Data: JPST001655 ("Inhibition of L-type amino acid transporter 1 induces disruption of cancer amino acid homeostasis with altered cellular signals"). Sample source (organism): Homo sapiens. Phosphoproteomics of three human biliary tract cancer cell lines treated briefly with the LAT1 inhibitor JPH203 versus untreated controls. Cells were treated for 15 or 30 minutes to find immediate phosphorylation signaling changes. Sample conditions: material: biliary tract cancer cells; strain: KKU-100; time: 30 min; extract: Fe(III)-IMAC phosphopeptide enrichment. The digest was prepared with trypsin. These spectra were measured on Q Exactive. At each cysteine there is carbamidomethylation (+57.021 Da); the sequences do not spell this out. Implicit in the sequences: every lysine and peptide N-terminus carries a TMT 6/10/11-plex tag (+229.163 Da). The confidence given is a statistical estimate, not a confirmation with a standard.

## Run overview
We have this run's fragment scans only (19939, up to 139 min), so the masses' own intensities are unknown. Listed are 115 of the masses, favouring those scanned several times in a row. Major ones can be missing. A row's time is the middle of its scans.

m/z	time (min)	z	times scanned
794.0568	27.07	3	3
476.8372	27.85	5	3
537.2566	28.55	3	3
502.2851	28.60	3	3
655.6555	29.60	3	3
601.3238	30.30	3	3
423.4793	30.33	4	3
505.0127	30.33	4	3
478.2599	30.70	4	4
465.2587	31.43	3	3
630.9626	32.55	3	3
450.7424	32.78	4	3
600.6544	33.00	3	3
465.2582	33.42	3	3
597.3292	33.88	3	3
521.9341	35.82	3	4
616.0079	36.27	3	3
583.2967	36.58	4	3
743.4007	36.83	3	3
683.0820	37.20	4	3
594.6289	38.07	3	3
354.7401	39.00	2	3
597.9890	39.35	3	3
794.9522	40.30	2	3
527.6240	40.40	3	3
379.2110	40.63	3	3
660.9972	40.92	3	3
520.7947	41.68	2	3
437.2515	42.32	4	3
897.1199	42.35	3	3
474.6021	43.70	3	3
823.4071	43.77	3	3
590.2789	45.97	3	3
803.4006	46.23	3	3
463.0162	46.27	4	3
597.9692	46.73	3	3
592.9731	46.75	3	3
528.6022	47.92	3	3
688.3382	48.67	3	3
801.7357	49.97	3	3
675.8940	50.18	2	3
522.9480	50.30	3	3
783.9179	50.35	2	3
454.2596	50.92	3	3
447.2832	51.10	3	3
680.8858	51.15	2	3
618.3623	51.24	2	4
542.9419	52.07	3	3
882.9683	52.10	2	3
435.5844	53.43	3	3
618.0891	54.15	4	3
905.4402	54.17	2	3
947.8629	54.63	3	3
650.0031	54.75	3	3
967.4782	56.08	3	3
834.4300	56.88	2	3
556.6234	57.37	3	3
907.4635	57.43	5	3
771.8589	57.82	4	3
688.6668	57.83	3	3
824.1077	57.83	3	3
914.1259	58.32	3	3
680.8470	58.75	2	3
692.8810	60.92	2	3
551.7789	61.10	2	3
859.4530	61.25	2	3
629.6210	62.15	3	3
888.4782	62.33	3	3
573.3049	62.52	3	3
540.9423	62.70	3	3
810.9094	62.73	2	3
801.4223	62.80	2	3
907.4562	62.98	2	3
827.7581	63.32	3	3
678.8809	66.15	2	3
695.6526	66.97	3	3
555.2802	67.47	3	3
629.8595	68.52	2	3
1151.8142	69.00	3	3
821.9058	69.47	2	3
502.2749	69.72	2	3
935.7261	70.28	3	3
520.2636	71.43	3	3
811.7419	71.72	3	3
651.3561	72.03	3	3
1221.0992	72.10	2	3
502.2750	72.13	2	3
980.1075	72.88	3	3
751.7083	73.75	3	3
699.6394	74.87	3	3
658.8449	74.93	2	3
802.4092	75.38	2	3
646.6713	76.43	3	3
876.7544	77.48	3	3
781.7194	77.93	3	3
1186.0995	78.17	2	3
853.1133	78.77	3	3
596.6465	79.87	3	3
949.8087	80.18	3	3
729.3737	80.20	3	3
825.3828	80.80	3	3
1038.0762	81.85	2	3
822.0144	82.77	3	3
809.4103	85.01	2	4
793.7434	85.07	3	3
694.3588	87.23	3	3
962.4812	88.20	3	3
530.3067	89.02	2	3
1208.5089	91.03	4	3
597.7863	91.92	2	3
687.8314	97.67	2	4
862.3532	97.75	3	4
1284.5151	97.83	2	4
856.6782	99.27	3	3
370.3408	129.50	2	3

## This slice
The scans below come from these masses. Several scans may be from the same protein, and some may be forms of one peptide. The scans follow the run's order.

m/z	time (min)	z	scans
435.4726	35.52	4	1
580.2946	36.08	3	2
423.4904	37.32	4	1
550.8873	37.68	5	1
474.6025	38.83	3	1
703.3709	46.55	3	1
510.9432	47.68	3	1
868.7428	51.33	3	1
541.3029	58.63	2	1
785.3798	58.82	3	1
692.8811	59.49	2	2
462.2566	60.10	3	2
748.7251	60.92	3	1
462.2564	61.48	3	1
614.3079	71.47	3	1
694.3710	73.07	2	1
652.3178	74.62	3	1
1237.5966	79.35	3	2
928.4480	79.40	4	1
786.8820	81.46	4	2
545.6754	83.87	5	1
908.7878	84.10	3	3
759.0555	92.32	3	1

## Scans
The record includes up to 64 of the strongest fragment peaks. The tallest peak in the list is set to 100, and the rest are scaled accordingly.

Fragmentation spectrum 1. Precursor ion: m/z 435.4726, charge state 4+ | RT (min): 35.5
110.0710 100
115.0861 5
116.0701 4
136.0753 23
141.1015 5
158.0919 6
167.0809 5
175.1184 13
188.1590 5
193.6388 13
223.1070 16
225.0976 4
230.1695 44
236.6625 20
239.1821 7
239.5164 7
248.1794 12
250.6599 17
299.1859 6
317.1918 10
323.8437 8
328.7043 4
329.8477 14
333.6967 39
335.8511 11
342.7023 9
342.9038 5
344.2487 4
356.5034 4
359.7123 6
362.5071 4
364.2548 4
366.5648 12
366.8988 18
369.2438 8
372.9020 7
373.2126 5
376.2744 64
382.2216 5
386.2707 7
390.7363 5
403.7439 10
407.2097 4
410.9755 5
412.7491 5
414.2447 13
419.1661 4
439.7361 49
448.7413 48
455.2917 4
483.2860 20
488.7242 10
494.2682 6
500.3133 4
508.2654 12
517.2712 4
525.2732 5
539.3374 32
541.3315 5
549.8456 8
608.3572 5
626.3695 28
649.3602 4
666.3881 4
What it could be:
1. RNPS[Phospho]PDHSYK (confidence 0.95)
From: U2 small nuclear ribonucleoprotein auxiliary factor 35 kDa subunit-related protein 2 (ZRSR2, Q15696)
Matched peaks:
m/z 110.07: imm. H
m/z 136.08: imm. Y
m/z 193.64: b1++
m/z 225.10: internal HS
m/z 230.17: tag ion
m/z 250.66: b2++
m/z 299.19: b3++
m/z 333.70: b4-H3PO4++
m/z 373.21: y4-H2O++
m/z 376.27: y1
m/z 382.22: y4++
m/z 386.27: b1
m/z 410.98: precursor-H3PO4++++
m/z 483.29: b2-NH3
m/z 488.72: b6++
m/z 500.31: b2
m/z 508.27: b7-H3PO4++
m/z 539.34: y2
m/z 608.36: y3-H2O
m/z 626.37: y3
m/z 666.39: b4-H3PO4

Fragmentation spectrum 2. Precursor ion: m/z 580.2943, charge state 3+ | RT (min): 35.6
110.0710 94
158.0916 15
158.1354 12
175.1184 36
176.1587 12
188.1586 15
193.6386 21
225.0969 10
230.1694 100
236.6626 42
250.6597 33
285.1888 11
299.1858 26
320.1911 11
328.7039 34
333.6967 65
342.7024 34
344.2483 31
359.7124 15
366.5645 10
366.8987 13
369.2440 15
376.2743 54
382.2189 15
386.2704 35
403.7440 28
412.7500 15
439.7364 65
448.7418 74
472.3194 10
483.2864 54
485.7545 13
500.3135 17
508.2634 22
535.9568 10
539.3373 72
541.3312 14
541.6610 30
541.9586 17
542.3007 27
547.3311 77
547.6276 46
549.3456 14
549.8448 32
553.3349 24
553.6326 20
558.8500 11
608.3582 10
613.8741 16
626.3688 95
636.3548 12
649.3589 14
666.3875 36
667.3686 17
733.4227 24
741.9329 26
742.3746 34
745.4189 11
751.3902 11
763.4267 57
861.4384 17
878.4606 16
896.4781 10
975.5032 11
The same neutral mass as scan 1, at another charge and at about the same time. Recurring here: that scan's b1++, b2, b2++, b3++, y1, y2, y3 and y4++.
What it could be:
1. RNPS[Phospho]PDHSYK (confidence 0.99)
From: U2 small nuclear ribonucleoprotein auxiliary factor 35 kDa subunit-related protein 2 (ZRSR2, Q15696)
Matched peaks:
m/z 110.07: imm. H
m/z 193.64: b1++
m/z 225.10: internal HS
m/z 230.17: tag ion
m/z 250.66: b2++
m/z 299.19: b3++
m/z 333.70: b4-H3PO4++
m/z 376.27: y1
m/z 382.22: y4++
m/z 386.27: b1
m/z 472.32: a2
m/z 483.29: b2-NH3
m/z 500.31: b2
m/z 508.26: b7-H3PO4++
m/z 539.34: y2
m/z 547.63: precursor-H3PO4+++
m/z 608.36: y3-H2O
m/z 626.37: y3
m/z 666.39: b4-H3PO4
m/z 745.42: y4-H2O
m/z 763.43: y4
m/z 878.46: y5
m/z 975.50: y6

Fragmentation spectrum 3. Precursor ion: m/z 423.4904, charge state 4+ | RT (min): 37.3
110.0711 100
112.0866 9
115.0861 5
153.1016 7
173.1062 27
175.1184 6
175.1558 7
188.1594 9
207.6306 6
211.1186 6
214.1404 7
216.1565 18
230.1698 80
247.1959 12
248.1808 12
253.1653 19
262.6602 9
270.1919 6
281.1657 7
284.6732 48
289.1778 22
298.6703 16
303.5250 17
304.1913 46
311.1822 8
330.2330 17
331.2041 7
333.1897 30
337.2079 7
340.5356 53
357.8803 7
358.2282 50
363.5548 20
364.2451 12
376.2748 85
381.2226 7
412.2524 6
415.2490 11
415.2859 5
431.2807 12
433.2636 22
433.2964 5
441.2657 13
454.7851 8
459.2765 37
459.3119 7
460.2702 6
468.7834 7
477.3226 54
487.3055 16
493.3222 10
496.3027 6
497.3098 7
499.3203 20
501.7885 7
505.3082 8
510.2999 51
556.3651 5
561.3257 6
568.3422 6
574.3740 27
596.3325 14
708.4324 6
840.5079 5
What it could be:
1. QTHLRAT[Phospho]PTK (confidence 0.99)
From: Zinc finger protein 574 (ZNF574, Q6ZN55)
Matched peaks:
m/z 110.07: imm. H
m/z 112.09: imm. R-NH3
m/z 230.17: tag ion
m/z 270.19: internal LR
m/z 289.18: b5+++
m/z 298.67: b3++
m/z 330.23: a1
m/z 358.23: b1
m/z 376.27: y1
m/z 431.28: a2
m/z 433.26: b5++
m/z 441.27: b2-H2O
m/z 459.28: b2
m/z 459.31: y2-H2O
m/z 460.27: b6-NH3++
m/z 468.78: b6++
m/z 477.32: y2
m/z 499.32: y7-H3PO4++
m/z 510.30: b7-H3PO4++
m/z 556.37: y3-H2O
m/z 568.34: a3
m/z 574.37: y3
m/z 596.33: b3

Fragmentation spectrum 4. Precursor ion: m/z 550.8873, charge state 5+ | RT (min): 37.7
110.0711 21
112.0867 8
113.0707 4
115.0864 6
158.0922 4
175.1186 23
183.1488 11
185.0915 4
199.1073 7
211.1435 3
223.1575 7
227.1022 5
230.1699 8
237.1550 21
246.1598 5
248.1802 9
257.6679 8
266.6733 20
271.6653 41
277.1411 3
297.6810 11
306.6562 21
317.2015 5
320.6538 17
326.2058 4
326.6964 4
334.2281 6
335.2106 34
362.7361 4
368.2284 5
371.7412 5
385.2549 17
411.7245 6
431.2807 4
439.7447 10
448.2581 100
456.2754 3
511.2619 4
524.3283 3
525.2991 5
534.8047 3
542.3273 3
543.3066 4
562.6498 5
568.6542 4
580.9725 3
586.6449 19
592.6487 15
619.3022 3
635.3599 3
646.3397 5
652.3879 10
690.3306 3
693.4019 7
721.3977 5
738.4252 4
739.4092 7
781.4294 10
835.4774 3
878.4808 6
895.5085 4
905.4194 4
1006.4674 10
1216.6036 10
What it could be:
1. SRS[Phospho]PITTNHRPSPDPEQRPLR (confidence 0.95)
From: Transcription factor ETV6 (ETV6, P41212)
Matched peaks:
m/z 110.07: imm. H
m/z 112.09: imm. R-NH3
m/z 158.09: y1-NH3
m/z 175.12: y1
m/z 183.15: internal PI-CO
m/z 185.09: internal PS
m/z 199.11: internal PE-CO
m/z 211.14: internal PI
m/z 227.10: internal PE
m/z 230.17: tag ion
m/z 237.16: b2++
m/z 271.67: b3-H3PO4++
m/z 317.20: b1
m/z 320.65: b3++
m/z 326.70: y5-NH3++
m/z 335.21: y5++
m/z 368.23: y3-NH3
m/z 385.25: y3
m/z 439.74: y7-NH3++
m/z 448.26: y7++
m/z 456.28: b2-NH3
m/z 511.26: internal PEQR
m/z 524.33: y4-NH3
m/z 534.80: b8-H3PO4++
m/z 542.33: b3-H3PO4
m/z 619.30: b14+++
m/z 646.34: y11++
m/z 652.39: y5-NH3
m/z 721.40: internal PEQRPL
m/z 781.43: y6-NH3
m/z 878.48: y7-NH3
m/z 895.51: y7

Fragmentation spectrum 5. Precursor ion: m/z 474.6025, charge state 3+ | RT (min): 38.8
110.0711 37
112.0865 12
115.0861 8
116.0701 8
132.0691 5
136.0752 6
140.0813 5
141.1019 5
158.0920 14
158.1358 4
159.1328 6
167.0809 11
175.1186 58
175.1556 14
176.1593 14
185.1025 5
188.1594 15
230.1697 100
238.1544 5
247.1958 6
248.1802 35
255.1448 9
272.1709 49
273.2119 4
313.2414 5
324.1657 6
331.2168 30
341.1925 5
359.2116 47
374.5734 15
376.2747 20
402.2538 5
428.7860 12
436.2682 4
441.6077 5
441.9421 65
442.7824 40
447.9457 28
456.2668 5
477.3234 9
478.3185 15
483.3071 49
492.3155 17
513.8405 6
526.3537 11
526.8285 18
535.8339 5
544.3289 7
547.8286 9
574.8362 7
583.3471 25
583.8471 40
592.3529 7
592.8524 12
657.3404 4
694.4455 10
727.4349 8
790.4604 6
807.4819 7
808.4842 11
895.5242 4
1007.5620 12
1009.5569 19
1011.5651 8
What it could be:
1. EPAKVS[Phospho]PR (confidence 0.99)
From: Isoform 2 of Synaptopodin (SYNPO, Q8N3V7-2) (or a close relative)
Matched peaks:
m/z 112.09: imm. R-NH3
m/z 158.09: y1-NH3
m/z 175.12: y1
m/z 230.17: tag ion
m/z 255.14: y2-NH3
m/z 272.17: y2
m/z 331.22: a1
m/z 341.19: y3-H3PO4
m/z 359.21: b1
m/z 441.94: precursor-H3PO4+++
m/z 442.78: b4++
m/z 456.27: b2
m/z 483.31: b5-H2O++
m/z 492.32: b5++
m/z 526.35: internal PAK
m/z 526.83: b6-H3PO4++

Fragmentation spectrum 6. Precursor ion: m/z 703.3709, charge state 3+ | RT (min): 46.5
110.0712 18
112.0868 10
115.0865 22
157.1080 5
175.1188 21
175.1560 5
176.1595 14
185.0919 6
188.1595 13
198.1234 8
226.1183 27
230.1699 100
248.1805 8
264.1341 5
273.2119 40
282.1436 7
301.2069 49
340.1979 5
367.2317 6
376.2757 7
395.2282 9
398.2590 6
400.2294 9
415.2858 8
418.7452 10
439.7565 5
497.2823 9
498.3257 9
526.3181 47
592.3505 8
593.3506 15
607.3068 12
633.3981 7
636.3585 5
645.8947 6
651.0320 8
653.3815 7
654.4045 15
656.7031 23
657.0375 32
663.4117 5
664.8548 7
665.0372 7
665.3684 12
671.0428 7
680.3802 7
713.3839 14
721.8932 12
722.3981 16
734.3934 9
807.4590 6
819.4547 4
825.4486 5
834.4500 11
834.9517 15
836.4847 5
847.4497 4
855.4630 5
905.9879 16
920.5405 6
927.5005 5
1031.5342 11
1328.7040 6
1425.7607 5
What it could be:
1. APQPPSLPDRS[Phospho]PRPQR (confidence 0.99)
From: Isoform 2 of Synaptopodin (SYNPO, Q8N3V7-2) (or a close relative)
Matched peaks:
m/z 112.09: imm. R-NH3
m/z 157.11: y1-H2O
m/z 175.12: y1
m/z 230.17: tag ion
m/z 264.13: internal PPS-H2O
m/z 273.21: a1
m/z 282.14: internal PPS
m/z 301.21: b1
m/z 395.23: internal PPSL
m/z 398.26: b2
m/z 400.23: y3
m/z 439.76: y7-H3PO4++
m/z 498.33: a3
m/z 526.32: b3
m/z 607.31: internal PPSLPD
m/z 636.36: y5-NH3
m/z 653.38: y5
m/z 722.40: y6-H3PO4
m/z 807.46: b6
m/z 855.46: y15-H3PO4++
m/z 920.54: b7

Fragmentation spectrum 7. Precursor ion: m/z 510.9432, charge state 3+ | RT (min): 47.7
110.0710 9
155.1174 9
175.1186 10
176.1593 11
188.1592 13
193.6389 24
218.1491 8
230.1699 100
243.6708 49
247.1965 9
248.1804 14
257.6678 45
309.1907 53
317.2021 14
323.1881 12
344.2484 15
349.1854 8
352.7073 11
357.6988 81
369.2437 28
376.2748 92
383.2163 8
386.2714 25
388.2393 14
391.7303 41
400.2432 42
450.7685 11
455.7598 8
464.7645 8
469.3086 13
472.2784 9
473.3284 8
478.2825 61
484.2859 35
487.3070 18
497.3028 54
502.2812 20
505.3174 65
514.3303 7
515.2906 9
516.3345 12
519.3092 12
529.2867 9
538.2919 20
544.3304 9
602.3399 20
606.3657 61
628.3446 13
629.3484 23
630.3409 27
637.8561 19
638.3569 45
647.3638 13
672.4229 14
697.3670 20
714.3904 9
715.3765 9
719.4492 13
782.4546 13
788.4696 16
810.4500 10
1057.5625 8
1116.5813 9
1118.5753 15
What it could be:
1. RQMS[Phospho]LTEK (confidence 0.99)
From: Disabled homolog 2-interacting protein (DAB2IP, Q5VWQ8)
Matched peaks:
m/z 193.64: b1++
m/z 230.17: tag ion
m/z 257.67: b2++
m/z 323.19: b3++
m/z 357.70: b4-H3PO4++
m/z 376.27: y1
m/z 386.27: b1
m/z 464.76: b6-H3PO4++
m/z 478.28: precursor-H3PO4+++
m/z 487.31: y2-H2O
m/z 497.30: b2-NH3
m/z 505.32: y2
m/z 514.33: b2
m/z 529.29: b7-H3PO4++
m/z 606.37: y3
m/z 628.34: b3-NH3
m/z 714.39: b4-H3PO4
m/z 719.45: y4
m/z 788.47: y5-H3PO4
m/z 1057.56: b7-H3PO4

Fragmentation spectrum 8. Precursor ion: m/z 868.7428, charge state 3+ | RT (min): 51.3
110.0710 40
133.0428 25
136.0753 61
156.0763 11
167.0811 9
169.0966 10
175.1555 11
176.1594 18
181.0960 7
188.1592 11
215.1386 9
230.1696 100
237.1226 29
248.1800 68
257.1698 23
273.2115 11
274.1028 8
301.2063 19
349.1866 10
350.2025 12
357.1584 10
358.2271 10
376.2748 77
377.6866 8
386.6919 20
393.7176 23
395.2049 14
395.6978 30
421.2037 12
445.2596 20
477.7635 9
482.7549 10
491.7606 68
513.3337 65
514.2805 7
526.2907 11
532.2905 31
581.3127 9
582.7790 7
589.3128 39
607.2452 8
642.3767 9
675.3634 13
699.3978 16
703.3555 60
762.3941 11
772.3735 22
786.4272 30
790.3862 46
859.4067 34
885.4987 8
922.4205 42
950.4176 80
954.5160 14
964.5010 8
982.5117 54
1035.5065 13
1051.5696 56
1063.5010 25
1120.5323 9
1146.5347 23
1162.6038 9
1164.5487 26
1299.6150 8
What it could be:
1. AGSSGNSCITYQPS[Phospho]VSGEHK (confidence 0.99)
From: Phosphatidylinositol 4-phosphate 5-kinase type-1 alpha (PIP5K1A, Q99755)
Matched peaks:
m/z 110.07: imm. H
m/z 133.04: imm. C(cam)
m/z 136.08: imm. Y
m/z 215.14: internal IT
m/z 230.17: tag ion
m/z 257.17: y2++
m/z 273.21: a1
m/z 274.10: internal SGE
m/z 301.21: b1
m/z 350.20: y4++
m/z 358.23: b2
m/z 376.27: y1
m/z 393.72: y5++
m/z 445.26: b3
m/z 477.76: y7-H3PO4++
m/z 513.33: y2
m/z 514.28: b4-H2O
m/z 526.29: y8-H3PO4++
m/z 532.29: b4
m/z 589.31: b5
m/z 642.38: y3
m/z 675.36: a6
m/z 699.40: y4
m/z 703.36: b6
m/z 762.39: a7
m/z 772.37: b7-H2O
m/z 786.43: y5
m/z 790.39: b7
m/z 885.50: y6
m/z 922.42: a8
m/z 950.42: b8
m/z 954.52: y7-H3PO4
m/z 1035.51: a9
m/z 1051.57: y8-H3PO4
m/z 1063.50: b9
m/z 1146.53: b10-H2O
m/z 1164.55: b10

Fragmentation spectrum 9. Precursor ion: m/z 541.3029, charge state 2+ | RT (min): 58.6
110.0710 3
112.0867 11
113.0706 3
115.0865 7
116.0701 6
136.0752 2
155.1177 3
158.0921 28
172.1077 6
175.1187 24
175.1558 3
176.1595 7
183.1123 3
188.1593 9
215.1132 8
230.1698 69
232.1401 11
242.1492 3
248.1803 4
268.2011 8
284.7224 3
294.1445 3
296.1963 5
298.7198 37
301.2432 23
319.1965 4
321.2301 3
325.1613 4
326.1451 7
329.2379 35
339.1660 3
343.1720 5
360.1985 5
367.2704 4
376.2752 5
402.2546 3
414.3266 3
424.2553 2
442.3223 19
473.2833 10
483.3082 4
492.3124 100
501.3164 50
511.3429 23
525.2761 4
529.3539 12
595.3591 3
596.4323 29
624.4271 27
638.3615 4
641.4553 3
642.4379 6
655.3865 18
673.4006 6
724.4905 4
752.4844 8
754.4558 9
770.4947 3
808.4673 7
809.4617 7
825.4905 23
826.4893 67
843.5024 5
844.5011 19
What it could be:
1. VLS[Phospho]LQGR (confidence 0.99)
From: Ubiquitin carboxyl-terminal hydrolase MINDY-1 (MINDY1, Q8N5J2)
Matched peaks:
m/z 112.09: imm. R-NH3
m/z 158.09: y1-NH3
m/z 175.12: y1
m/z 215.11: y2-NH3
m/z 230.17: tag ion
m/z 232.14: y2
m/z 242.15: internal LQ
m/z 301.24: a1
m/z 329.24: b1
m/z 343.17: y3-NH3
m/z 360.20: y3
m/z 414.33: a2
m/z 442.32: b2
m/z 473.28: y4
m/z 492.31: precursor-H3PO4++
m/z 511.34: b3-H3PO4
m/z 624.43: b4-H3PO4
m/z 655.39: y6-H3PO4
m/z 752.48: b5-H3PO4

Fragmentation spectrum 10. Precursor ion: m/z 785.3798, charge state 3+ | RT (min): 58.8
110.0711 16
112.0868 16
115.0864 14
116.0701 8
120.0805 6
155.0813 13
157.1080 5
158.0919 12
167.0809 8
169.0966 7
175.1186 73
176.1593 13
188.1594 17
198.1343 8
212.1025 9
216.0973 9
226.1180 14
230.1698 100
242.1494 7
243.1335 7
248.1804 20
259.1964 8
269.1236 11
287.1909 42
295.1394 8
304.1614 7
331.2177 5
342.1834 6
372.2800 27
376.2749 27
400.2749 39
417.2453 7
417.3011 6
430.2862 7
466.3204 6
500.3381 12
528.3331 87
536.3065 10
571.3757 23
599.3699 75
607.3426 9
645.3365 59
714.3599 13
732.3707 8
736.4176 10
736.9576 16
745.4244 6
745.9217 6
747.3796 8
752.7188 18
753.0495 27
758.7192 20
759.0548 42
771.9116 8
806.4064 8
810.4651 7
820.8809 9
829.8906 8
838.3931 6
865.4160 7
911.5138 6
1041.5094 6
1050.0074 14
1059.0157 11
What it could be:
1. GIQAPGGTSQMERS[Phospho]PMLER (confidence 0.80)
2. GIQAPGGTS[Phospho]QMERSPMLER (confidence 0.15)
From: Isoform 2 of Synaptopodin (SYNPO, Q8N3V7-2) (or a close relative)
Matched peaks for the first candidate:
m/z 112.09: imm. R-NH3
m/z 155.08: internal PG
m/z 157.11: y1-H2O
m/z 158.09: y1-NH3
m/z 169.10: internal AP
m/z 175.12: y1
m/z 212.10: internal PGG
m/z 216.10: internal SQ
m/z 226.12: internal APG
m/z 230.17: tag ion
m/z 242.15: internal IQ
m/z 243.13: internal LE
m/z 259.20: a1
m/z 287.19: b1
m/z 304.16: y2
m/z 342.18: internal PML
m/z 372.28: a2
m/z 400.27: b2
m/z 417.25: y3
m/z 500.34: a3
m/z 528.33: b3
m/z 571.38: a4
m/z 599.37: b4
m/z 645.34: y5
m/z 714.36: y6-H3PO4
m/z 736.42: b6-NH3
m/z 752.72: precursor-H3PO4+++
m/z 753.05: precursor-H3PO4+++ isotope
m/z 806.41: b14-H3PO4++
m/z 810.47: b7
m/z 911.51: b8
m/z 1041.51: b18-H3PO4++

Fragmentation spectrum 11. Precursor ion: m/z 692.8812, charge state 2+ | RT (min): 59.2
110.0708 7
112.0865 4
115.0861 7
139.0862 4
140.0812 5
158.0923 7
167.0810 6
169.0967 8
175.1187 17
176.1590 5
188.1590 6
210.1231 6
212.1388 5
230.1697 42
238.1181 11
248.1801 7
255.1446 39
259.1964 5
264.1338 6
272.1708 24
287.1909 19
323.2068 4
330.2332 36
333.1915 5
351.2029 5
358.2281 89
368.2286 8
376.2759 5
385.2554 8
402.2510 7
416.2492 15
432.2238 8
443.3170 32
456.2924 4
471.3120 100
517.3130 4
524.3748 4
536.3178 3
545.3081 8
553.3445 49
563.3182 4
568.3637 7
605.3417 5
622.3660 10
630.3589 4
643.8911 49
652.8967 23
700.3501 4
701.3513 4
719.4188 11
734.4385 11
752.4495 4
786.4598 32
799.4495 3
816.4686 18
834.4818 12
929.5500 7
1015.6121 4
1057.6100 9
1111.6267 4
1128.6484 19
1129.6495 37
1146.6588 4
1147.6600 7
What it could be:
1. GALPPS[Phospho]PALPR (confidence 0.99)
From: Isoform 2 of Synaptopodin (SYNPO, Q8N3V7-2) (or a close relative)
Matched peaks:
m/z 112.09: imm. R-NH3
m/z 158.09: y1-NH3
m/z 169.10: internal PA
m/z 175.12: y1
m/z 230.17: tag ion
m/z 255.14: y2-NH3
m/z 259.20: a1
m/z 272.17: y2
m/z 287.19: b1
m/z 330.23: a2
m/z 358.23: b2
m/z 368.23: y3-NH3
m/z 385.26: y3
m/z 443.32: a3
m/z 456.29: y4
m/z 471.31: b3
m/z 536.32: y5-NH3
m/z 553.34: y5
m/z 568.36: b4
m/z 622.37: y6-H3PO4
m/z 643.89: precursor-H3PO4++
m/z 719.42: y7-H3PO4
m/z 734.44: b6-H3PO4
m/z 816.47: y8-H3PO4
m/z 929.55: y9-H3PO4
m/z 1015.61: b9-H3PO4

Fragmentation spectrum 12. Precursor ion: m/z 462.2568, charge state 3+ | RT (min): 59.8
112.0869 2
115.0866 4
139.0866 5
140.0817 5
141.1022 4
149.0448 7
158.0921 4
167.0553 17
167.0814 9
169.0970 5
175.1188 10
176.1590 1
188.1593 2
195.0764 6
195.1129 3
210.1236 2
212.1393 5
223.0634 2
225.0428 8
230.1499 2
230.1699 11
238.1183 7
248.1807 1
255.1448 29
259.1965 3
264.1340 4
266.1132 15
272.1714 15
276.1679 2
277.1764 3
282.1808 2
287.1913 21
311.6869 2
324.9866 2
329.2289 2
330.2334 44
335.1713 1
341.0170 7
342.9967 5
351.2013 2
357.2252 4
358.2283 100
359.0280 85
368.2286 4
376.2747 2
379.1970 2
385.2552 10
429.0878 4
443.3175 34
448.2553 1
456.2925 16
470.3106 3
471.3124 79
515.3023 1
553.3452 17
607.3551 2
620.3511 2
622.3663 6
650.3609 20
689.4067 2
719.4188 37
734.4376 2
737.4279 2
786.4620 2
The same neutral mass as scan 11, in a different charge state. Recurring here: that scan's b1, b2, b3, y1, y2, y3, y4 and y5.
What it could be:
1. GALPPS[Phospho]PALPR (confidence 0.99)
From: Isoform 2 of Synaptopodin (SYNPO, Q8N3V7-2) (or a close relative)
Matched peaks:
m/z 112.09: imm. R-NH3
m/z 141.10: internal PA-CO
m/z 158.09: y1-NH3
m/z 169.10: internal PA
m/z 175.12: y1
m/z 195.11: internal PP
m/z 230.17: tag ion
m/z 255.14: y2-NH3
m/z 259.20: a1
m/z 272.17: y2
m/z 277.18: y5++
m/z 282.18: internal ALP
m/z 287.19: b1
m/z 311.69: y6-H3PO4++
m/z 330.23: a2
m/z 358.23: b2
m/z 368.23: y3-NH3
m/z 385.26: y3
m/z 443.32: a3
m/z 456.29: y4
m/z 471.31: b3
m/z 553.35: y5
m/z 622.37: y6-H3PO4
m/z 719.42: y7-H3PO4
m/z 734.44: b6-H3PO4

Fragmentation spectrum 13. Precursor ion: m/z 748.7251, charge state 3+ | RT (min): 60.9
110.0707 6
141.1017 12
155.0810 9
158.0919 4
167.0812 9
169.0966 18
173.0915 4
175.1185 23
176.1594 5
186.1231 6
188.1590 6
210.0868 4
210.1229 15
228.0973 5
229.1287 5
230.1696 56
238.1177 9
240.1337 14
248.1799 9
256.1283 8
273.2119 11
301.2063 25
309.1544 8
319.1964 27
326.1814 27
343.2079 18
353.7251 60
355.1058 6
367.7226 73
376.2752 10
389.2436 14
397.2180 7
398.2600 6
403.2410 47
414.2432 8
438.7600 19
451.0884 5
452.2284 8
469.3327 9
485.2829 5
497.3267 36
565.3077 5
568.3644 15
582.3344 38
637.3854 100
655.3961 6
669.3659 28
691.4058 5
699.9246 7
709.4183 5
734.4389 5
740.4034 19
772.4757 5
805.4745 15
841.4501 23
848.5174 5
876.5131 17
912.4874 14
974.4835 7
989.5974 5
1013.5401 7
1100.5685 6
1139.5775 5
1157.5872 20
What it could be:
1. APVAS[Phospho]PAALGSTATASPAAPAR (confidence 0.99)
From: Zinc finger protein 574 (ZNF574, Q6ZN55)
Matched peaks:
m/z 141.10: internal PA-CO
m/z 155.08: internal TA-H2O
m/z 158.09: y1-NH3
m/z 169.10: internal PA
m/z 173.09: internal TA
m/z 175.12: y1
m/z 229.13: y2-NH3
m/z 230.17: tag ion
m/z 238.12: internal ASP-H2O
m/z 240.13: internal PAA
m/z 256.13: internal ASP
m/z 273.21: a1
m/z 301.21: b1
m/z 326.18: y3-NH3
m/z 343.21: y3
m/z 397.22: y4-NH3
m/z 398.26: b2
m/z 414.24: y4
m/z 469.33: a3
m/z 485.28: y5
m/z 497.33: b3
m/z 565.31: y6-NH3
m/z 568.36: b4
m/z 582.33: y6
m/z 637.39: b5-H3PO4
m/z 669.37: y7
m/z 734.44: b6-H3PO4
m/z 740.40: y8
m/z 805.47: b7-H3PO4
m/z 841.45: y9
m/z 876.51: b8-H3PO4
m/z 912.49: y10
m/z 974.48: b8
m/z 989.60: b9-H3PO4
m/z 1013.54: y11
m/z 1100.57: y12
m/z 1139.58: y13-H2O
m/z 1157.59: y13

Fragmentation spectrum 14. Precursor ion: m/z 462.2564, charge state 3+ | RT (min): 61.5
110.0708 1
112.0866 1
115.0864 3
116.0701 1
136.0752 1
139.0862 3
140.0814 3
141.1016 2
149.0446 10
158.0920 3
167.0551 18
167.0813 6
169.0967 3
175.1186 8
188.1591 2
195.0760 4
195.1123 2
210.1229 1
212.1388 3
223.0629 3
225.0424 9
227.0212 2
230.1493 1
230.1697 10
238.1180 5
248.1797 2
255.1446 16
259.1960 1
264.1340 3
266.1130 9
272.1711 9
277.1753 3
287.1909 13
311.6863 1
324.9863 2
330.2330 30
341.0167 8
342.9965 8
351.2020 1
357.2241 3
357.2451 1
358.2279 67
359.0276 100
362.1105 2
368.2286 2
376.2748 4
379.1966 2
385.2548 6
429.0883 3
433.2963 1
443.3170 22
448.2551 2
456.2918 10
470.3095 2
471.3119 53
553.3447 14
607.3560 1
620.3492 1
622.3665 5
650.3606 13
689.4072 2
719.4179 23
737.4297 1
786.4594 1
Same neutral mass as scan 11, in a different charge state, but 2 min later. Shared peaks include that scan's b1, b2, b3, y1, y2, y3, y4 and y5.
What it could be:
1. GALPPS[Phospho]PALPR (confidence 0.99)
From: Isoform 2 of Synaptopodin (SYNPO, Q8N3V7-2) (or a close relative)
Matched peaks:
m/z 112.09: imm. R-NH3
m/z 141.10: internal PA-CO
m/z 158.09: y1-NH3
m/z 169.10: internal PA
m/z 175.12: y1
m/z 195.11: internal PP
m/z 230.17: tag ion
m/z 255.14: y2-NH3
m/z 259.20: a1
m/z 272.17: y2
m/z 277.18: y5++
m/z 287.19: b1
m/z 311.69: y6-H3PO4++
m/z 330.23: a2
m/z 358.23: b2
m/z 362.11: internal PPS[Phospho]
m/z 368.23: y3-NH3
m/z 385.25: y3
m/z 443.32: a3
m/z 456.29: y4
m/z 471.31: b3
m/z 553.34: y5
m/z 622.37: y6-H3PO4
m/z 719.42: y7-H3PO4

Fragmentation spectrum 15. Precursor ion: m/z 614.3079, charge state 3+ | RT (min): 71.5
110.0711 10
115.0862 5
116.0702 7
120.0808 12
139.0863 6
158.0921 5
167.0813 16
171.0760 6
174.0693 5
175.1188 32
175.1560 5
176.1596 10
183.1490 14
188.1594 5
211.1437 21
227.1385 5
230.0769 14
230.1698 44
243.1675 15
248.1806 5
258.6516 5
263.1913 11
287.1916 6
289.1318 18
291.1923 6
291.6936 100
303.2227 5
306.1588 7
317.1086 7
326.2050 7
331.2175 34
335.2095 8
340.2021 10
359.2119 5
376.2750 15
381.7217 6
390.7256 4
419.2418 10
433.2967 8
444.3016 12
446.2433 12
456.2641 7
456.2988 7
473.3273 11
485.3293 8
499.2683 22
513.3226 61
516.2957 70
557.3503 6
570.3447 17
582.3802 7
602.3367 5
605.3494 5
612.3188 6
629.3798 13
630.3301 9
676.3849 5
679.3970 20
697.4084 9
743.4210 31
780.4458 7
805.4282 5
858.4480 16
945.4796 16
What it could be:
1. TISPST[Phospho]SN[Deamidated]NIPLMR (confidence 0.85)
From: Serine/threonine-protein kinase D3 (PRKD3, O94806) (or a close relative)
Matched peaks:
m/z 158.09: y1-NH3
m/z 175.12: y1
m/z 183.15: internal IP-CO
m/z 211.14: internal IP
m/z 230.08: internal N[Deamidated]N
m/z 230.17: tag ion
m/z 258.65: y4++
m/z 289.13: y2-NH3
m/z 303.22: a1
m/z 306.16: y2
m/z 317.11: internal SN[Deamidated]N
m/z 331.22: b1
m/z 419.24: y3
m/z 444.30: b2
m/z 499.27: y4-NH3
m/z 513.32: b3-H2O
m/z 516.30: y4
m/z 629.38: y5
m/z 697.41: b5-H2O
m/z 743.42: y6
m/z 858.45: y7
m/z 945.48: y8

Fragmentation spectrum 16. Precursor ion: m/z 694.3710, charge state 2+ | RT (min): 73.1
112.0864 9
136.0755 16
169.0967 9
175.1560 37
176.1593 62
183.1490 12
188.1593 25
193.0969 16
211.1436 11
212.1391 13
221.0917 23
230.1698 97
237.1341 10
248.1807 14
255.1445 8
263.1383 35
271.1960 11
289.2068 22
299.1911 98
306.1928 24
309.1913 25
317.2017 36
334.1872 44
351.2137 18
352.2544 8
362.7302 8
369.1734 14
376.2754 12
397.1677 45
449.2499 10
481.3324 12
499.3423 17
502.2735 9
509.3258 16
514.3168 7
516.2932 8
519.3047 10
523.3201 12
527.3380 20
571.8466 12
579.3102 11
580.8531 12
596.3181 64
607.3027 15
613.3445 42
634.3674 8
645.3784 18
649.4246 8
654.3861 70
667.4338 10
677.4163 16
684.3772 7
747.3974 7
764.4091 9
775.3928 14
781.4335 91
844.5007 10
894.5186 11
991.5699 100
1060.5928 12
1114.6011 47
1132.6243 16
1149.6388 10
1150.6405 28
What it could be:
1. S[Phospho]PLPAPPRPF (confidence 0.99)
From: Isoform 2 of Synaptopodin (SYNPO, Q8N3V7-2)
Matched peaks:
m/z 112.09: imm. R-NH3
m/z 230.17: tag ion
m/z 263.14: y2
m/z 351.21: internal PPR
m/z 369.17: a1
m/z 397.17: b1
m/z 509.33: b3-H3PO4
m/z 514.32: b8-H3PO4++
m/z 516.29: y4
m/z 519.30: internal PAPPR
m/z 579.31: a3
m/z 596.32: y5-NH3
m/z 607.30: b3
m/z 613.34: y5
m/z 645.38: precursor-H3PO4++
m/z 677.42: b5-H3PO4
m/z 684.38: y6
m/z 747.40: a5
m/z 764.41: y7-NH3
m/z 775.39: b5
m/z 781.43: y7
m/z 894.52: y8
m/z 991.57: y9

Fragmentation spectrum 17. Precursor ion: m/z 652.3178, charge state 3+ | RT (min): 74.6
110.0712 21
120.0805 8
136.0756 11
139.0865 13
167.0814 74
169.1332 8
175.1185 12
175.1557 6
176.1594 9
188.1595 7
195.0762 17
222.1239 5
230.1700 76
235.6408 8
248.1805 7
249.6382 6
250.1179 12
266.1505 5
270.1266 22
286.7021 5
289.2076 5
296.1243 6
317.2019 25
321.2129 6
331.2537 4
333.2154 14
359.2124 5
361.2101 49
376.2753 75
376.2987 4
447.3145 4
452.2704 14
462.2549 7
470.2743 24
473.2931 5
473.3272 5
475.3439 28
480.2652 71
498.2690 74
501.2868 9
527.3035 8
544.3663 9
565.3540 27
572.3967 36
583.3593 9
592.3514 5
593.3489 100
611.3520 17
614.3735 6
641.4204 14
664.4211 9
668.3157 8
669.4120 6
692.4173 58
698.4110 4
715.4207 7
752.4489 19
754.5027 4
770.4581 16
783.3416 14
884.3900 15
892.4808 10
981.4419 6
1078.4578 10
What it could be:
1. SYIVMS[Phospho]PES[Phospho]PVK (confidence 0.99)
From: Zinc finger and BTB domain-containing protein 44 (ZBTB44, Q8NCP5)
Matched peaks:
m/z 136.08: imm. Y
m/z 230.17: tag ion
m/z 286.70: y3++
m/z 289.21: a1
m/z 317.20: b1
m/z 321.21: y4-H3PO4++
m/z 376.28: y1
m/z 452.27: a2
m/z 462.25: b2-H2O
m/z 475.34: y2
m/z 480.27: b2
m/z 565.35: a3
m/z 572.40: y3
m/z 593.35: b3
m/z 641.42: y4-H3PO4
m/z 664.42: a4
m/z 692.42: b4
m/z 770.46: y5-H3PO4
m/z 892.48: b6-H3PO4

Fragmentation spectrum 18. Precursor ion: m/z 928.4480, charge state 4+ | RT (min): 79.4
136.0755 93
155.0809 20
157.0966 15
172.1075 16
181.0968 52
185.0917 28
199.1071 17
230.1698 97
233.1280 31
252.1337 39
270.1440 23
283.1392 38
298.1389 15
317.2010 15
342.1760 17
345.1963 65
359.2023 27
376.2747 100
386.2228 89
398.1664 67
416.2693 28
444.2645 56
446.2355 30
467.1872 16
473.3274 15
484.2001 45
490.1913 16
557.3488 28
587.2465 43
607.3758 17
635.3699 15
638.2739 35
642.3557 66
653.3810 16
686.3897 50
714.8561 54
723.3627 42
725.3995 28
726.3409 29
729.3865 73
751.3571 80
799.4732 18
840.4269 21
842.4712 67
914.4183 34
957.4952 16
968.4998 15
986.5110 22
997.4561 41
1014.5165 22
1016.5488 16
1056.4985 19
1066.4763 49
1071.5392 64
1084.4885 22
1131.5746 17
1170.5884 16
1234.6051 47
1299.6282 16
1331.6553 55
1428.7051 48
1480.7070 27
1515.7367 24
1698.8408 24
What it could be:
1. SS[Phospho]PGLYTSPGQDSLQPTAVSPPYGGDISPVSPSR (confidence 0.98)
From: Isoform 2 of Synaptopodin (SYNPO, Q8N3V7-2) (or a close relative)
Matched peaks:
m/z 136.08: imm. Y
m/z 155.08: internal PG
m/z 157.10: internal SP-CO
m/z 181.10: internal PT-H2O
m/z 185.09: internal SP
m/z 199.11: internal PT
m/z 230.17: tag ion
m/z 252.13: internal PTA-H2O
m/z 270.14: internal PTA
m/z 283.14: internal PGQ
m/z 317.20: b1
m/z 342.18: y3-NH3
m/z 359.20: y3
m/z 386.22: b2-H3PO4
m/z 398.17: internal PGQD
m/z 446.24: y4
m/z 484.20: b2
m/z 490.19: internal PYGGD
m/z 587.25: internal PPYGGD
m/z 638.27: b4
m/z 642.36: y6
m/z 653.38: b5-H3PO4
m/z 714.86: y14++
m/z 723.36: a5
m/z 729.39: y7
m/z 751.36: b5
m/z 842.47: y8
m/z 914.42: b6
m/z 957.50: y9
m/z 997.46: b7-H2O
m/z 1014.52: y10
m/z 1071.54: y11
m/z 1084.49: b8-H2O
m/z 1234.61: y12
m/z 1331.66: y13
m/z 1428.71: y14
m/z 1480.71: y29++
m/z 1515.74: y15

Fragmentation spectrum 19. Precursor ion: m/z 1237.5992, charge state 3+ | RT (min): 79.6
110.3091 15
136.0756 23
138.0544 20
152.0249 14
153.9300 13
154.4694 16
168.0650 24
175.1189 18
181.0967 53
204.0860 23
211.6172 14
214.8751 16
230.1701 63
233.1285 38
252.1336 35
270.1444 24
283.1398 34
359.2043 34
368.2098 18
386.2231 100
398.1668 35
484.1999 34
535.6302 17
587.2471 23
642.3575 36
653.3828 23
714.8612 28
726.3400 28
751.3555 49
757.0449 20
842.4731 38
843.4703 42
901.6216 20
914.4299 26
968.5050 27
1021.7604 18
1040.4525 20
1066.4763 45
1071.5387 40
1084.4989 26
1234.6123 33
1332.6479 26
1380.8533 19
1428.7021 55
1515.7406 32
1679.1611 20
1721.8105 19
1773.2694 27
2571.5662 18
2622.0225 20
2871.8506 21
Same neutral mass as scan 18, at another charge and at about the same time. The peaks in common include scan 18's y3, y6, y8, y11, y12, y14, y14++ and y15.
What it could be:
1. SS[Phospho]PGLYTSPGQDSLQPTAVSPPYGGDISPVSPSR (confidence 0.70)
2. S[Phospho]SPGLYTSPGQDSLQPTAVSPPYGGDISPVSPSR (confidence 0.20)
From: Isoform 2 of Synaptopodin (SYNPO, Q8N3V7-2) (or a close relative)
Matched peaks for the first candidate:
m/z 136.08: imm. Y
m/z 175.12: y1
m/z 230.17: tag ion
m/z 252.13: internal PTA-H2O
m/z 270.14: internal PTA
m/z 283.14: internal PGQ
m/z 359.20: y3
m/z 386.22: b2-H3PO4
m/z 398.17: internal PGQD
m/z 484.20: b2
m/z 587.25: internal PPYGGD
m/z 642.36: y6
m/z 653.38: b5-H3PO4
m/z 714.86: y14++
m/z 751.36: b5
m/z 842.47: y8
m/z 914.43: b6
m/z 1071.54: y11
m/z 1084.50: b8-H2O
m/z 1234.61: y12
m/z 1428.70: y14
m/z 1515.74: y15

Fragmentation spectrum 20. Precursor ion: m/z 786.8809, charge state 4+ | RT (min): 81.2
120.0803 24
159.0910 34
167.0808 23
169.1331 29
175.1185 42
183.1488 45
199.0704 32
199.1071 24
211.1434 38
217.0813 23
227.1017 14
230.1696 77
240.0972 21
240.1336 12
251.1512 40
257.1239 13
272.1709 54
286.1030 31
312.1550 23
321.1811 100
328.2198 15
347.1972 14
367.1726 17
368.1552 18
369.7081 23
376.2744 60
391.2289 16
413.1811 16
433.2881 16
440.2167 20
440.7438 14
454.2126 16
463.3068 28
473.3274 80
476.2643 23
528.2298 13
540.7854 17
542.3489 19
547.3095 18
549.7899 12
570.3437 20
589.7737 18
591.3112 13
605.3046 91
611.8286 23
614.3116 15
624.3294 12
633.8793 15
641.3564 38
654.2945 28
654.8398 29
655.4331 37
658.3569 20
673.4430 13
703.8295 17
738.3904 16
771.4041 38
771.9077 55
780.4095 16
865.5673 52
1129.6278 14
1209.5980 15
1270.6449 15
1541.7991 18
What it could be:
1. DRAS[Phospho]PAAAEEVVPEWASCLKS[Phospho]PR (confidence 0.90)
2. DRAS[Phospho]PAAAEEVVPEWAS[Phospho]CLKSPR (confidence 0.10)
From: Isoform 2 of Synaptopodin (SYNPO, Q8N3V7-2) (or a close relative)
Matched peaks for the first candidate:
m/z 159.09: imm. W
m/z 175.12: y1
m/z 230.17: tag ion
m/z 240.13: internal PAA
m/z 251.15: b2++
m/z 272.17: y2
m/z 321.18: b4-H3PO4++
m/z 369.71: b5-H3PO4++
m/z 413.18: internal PEW
m/z 440.22: internal PAAAE
m/z 440.74: b7-H3PO4++
m/z 454.21: b6++
m/z 476.26: b8-H3PO4++
m/z 540.79: b9-H3PO4++
m/z 589.77: b9++
m/z 605.30: b10-H3PO4++
m/z 614.31: y8++
m/z 641.36: b4-H3PO4
m/z 654.29: b10++
m/z 654.84: b11-H3PO4++
m/z 658.36: y9-H3PO4++
m/z 703.83: b11++
m/z 771.40: y11-H3PO4++
m/z 771.91: y11-H3PO4++ isotope
m/z 1129.63: y8-H3PO4
m/z 1209.60: b10-H3PO4
m/z 1541.80: y11-H3PO4

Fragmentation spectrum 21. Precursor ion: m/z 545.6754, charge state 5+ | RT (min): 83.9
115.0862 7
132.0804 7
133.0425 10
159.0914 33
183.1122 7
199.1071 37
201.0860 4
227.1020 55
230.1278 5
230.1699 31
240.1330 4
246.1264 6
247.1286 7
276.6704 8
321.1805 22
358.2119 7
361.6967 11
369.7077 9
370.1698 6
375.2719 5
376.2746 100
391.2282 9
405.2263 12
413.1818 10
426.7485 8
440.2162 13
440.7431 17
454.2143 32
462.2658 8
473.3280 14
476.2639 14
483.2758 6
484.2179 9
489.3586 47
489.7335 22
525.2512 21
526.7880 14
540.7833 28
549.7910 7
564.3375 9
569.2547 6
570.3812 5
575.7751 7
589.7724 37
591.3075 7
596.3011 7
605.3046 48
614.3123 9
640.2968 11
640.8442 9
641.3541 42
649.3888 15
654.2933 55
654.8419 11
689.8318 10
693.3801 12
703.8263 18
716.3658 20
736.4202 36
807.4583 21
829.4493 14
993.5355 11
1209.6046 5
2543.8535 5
Compared with scan 20, the neutral mass is about 420.15 Da lighter. Shared peaks include scan 20's b6++, b9++, b10++ and b11++.
What it could be:
1. DRAS[Phospho]PAAAEEVVPEWASCLK (confidence 0.99)
From: Isoform 2 of Synaptopodin (SYNPO, Q8N3V7-2) (or a close relative)
Matched peaks:
m/z 133.04: imm. C(cam)
m/z 159.09: imm. W
m/z 199.11: internal PE-CO
m/z 201.09: internal AE
m/z 227.10: internal PE
m/z 230.17: tag ion
m/z 240.13: internal PAA
m/z 321.18: b4-H3PO4++
m/z 369.71: b5-H3PO4++
m/z 370.17: b4++
m/z 376.27: y1
m/z 405.23: b6-H3PO4++
m/z 413.18: internal PEW
m/z 440.22: internal PAAAE
m/z 440.74: b7-H3PO4++
m/z 454.21: b6++
m/z 476.26: b8-H3PO4++
m/z 484.22: internal PEWA
m/z 489.36: y2
m/z 489.73: b7++
m/z 525.25: b8++
m/z 540.78: b9-H3PO4++
m/z 569.25: internal PAAAEE
m/z 589.77: b9++
m/z 605.30: b10-H3PO4++
m/z 641.35: b4-H3PO4
m/z 649.39: y3
m/z 654.29: b10++
m/z 654.84: b11-H3PO4++
m/z 703.83: b11++
m/z 736.42: y4
m/z 807.46: y5
m/z 993.54: y6
m/z 1209.60: b10-H3PO4

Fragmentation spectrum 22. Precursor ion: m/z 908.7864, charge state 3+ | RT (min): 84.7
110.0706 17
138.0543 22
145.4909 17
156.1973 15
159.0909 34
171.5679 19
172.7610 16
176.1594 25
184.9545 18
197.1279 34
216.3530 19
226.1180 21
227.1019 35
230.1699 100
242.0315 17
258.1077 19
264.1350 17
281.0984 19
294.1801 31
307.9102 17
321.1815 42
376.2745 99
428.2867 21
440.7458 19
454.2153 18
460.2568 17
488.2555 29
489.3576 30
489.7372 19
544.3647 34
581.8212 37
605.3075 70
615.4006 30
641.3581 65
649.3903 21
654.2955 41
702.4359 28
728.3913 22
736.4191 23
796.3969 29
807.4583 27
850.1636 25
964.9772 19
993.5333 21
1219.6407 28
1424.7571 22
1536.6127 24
The same neutral mass as scan 21, in a different charge state. The peaks in common include scan 21's b7++, b10++, y1, y2, y3, y4, y5 and y6.
What it could be:
1. DRAS[Phospho]PAAAEEVVPEWASCLK (confidence 0.99)
From: Isoform 2 of Synaptopodin (SYNPO, Q8N3V7-2) (or a close relative)
Matched peaks:
m/z 159.09: imm. W
m/z 197.13: internal VP
m/z 227.10: internal PE
m/z 230.17: tag ion
m/z 321.18: b4-H3PO4++
m/z 376.27: y1
m/z 440.75: b7-H3PO4++
m/z 454.22: b6++
m/z 489.36: y2
m/z 489.74: b7++
m/z 605.31: b10-H3PO4++
m/z 641.36: b4-H3PO4
m/z 649.39: y3
m/z 654.30: b10++
m/z 736.42: y4
m/z 807.46: y5
m/z 993.53: y6
m/z 1219.64: y8

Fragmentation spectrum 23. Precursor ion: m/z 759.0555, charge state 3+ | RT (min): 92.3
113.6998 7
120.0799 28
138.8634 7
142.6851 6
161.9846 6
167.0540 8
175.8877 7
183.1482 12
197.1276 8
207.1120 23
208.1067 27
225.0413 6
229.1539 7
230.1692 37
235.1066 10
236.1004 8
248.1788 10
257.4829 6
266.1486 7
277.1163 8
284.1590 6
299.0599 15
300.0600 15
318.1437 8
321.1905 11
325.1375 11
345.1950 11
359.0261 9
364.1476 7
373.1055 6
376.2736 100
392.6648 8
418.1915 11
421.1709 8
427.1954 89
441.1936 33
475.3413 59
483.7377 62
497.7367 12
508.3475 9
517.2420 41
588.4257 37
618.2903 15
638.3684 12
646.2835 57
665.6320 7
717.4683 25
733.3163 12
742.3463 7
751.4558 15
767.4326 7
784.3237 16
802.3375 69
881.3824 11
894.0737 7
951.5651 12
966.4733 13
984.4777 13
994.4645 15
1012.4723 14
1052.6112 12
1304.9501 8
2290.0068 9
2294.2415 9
What it could be:
1. DGDESS[Phospho]PILTSFELVK (confidence 0.98)
From: Phosphatidylinositol 3-kinase catalytic subunit type 3 (PIK3C3, Q8NEB9)
Matched peaks:
m/z 120.08: imm. F
m/z 207.11: internal SF-CO
m/z 230.17: tag ion
m/z 235.11: internal SF
m/z 277.12: internal FE
m/z 345.20: b1
m/z 364.15: internal SFE
m/z 376.27: y1
m/z 475.34: y2
m/z 517.24: b3
m/z 588.43: y3
m/z 618.29: a4
m/z 646.28: b4
m/z 717.47: y4
m/z 733.32: b5
m/z 802.34: b6-H3PO4
m/z 951.57: y6
m/z 1012.47: b8-H3PO4
m/z 1052.61: y7

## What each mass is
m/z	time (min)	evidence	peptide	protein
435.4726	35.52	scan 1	RNPS[Phospho]PDHSYK	ZRSR2
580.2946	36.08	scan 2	RNPS[Phospho]PDHSYK	ZRSR2
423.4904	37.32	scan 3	QTHLRAT[Phospho]PTK	ZNF574
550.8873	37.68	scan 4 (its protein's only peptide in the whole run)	SRS[Phospho]PITTNHRPSPDPEQRPLR	ETV6 (rests on one peptide)
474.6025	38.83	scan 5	EPAKVS[Phospho]PR	SYNPO (or a close relative)
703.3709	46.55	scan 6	APQPPSLPDRS[Phospho]PRPQR	SYNPO (or a close relative)
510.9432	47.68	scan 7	RQMS[Phospho]LTEK	DAB2IP
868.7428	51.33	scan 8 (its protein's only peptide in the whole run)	AGSSGNSCITYQPS[Phospho]VSGEHK	PIP5K1A (rests on one peptide)
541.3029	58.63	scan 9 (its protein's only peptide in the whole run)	VLS[Phospho]LQGR	MINDY1 (rests on one peptide)
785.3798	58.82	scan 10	GIQAPGGTSQMERS[Phospho]PMLER (site uncertain)	SYNPO (or a close relative)
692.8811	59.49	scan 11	GALPPS[Phospho]PALPR	SYNPO (or a close relative)
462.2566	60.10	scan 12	GALPPS[Phospho]PALPR	SYNPO (or a close relative)
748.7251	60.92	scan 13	APVAS[Phospho]PAALGSTATASPAAPAR	ZNF574
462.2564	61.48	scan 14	GALPPS[Phospho]PALPR	SYNPO (or a close relative)
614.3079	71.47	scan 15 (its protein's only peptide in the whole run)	TISPST[Phospho]SN[Deamidated]NIPLMR	PRKD3 (or a close relative) (rests on one peptide)
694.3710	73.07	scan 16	S[Phospho]PLPAPPRPF	SYNPO
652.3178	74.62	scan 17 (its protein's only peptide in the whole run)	SYIVMS[Phospho]PES[Phospho]PVK	ZBTB44 (rests on one peptide)
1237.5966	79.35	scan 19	SS[Phospho]PGLYTSPGQDSLQPTAVSPPYGGDISPVSPSR (site uncertain)	SYNPO (or a close relative)
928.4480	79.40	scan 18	SS[Phospho]PGLYTSPGQDSLQPTAVSPPYGGDISPVSPSR	SYNPO (or a close relative)
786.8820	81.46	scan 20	DRAS[Phospho]PAAAEEVVPEWASCLKS[Phospho]PR (site uncertain)	SYNPO (or a close relative)
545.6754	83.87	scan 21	DRAS[Phospho]PAAAEEVVPEWASCLK	SYNPO (or a close relative)
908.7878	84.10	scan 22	DRAS[Phospho]PAAAEEVVPEWASCLK	SYNPO (or a close relative)
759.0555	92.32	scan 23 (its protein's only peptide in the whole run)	DGDESS[Phospho]PILTSFELVK	PIK3C3 (rests on one peptide)

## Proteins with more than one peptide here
- Scans 3 and 13: 2 peptides of Zinc finger protein 574 (ZNF574, Q6ZN55). These scans cover residues 146-155 and 713-734 of its 896 residues.
- Scans 5, 6, 10, 11, 12, 14, 16, 18, 19, 20, 21 and 22: 8 peptides of Isoform 2 of Synaptopodin (SYNPO, Q8N3V7-2). These scans cover residues 244-262, 271-286, 438-460, 579-586, 605-615, 619-652 and 840-849 of its 903 residues. 7 of the peptides could also come from a close relative.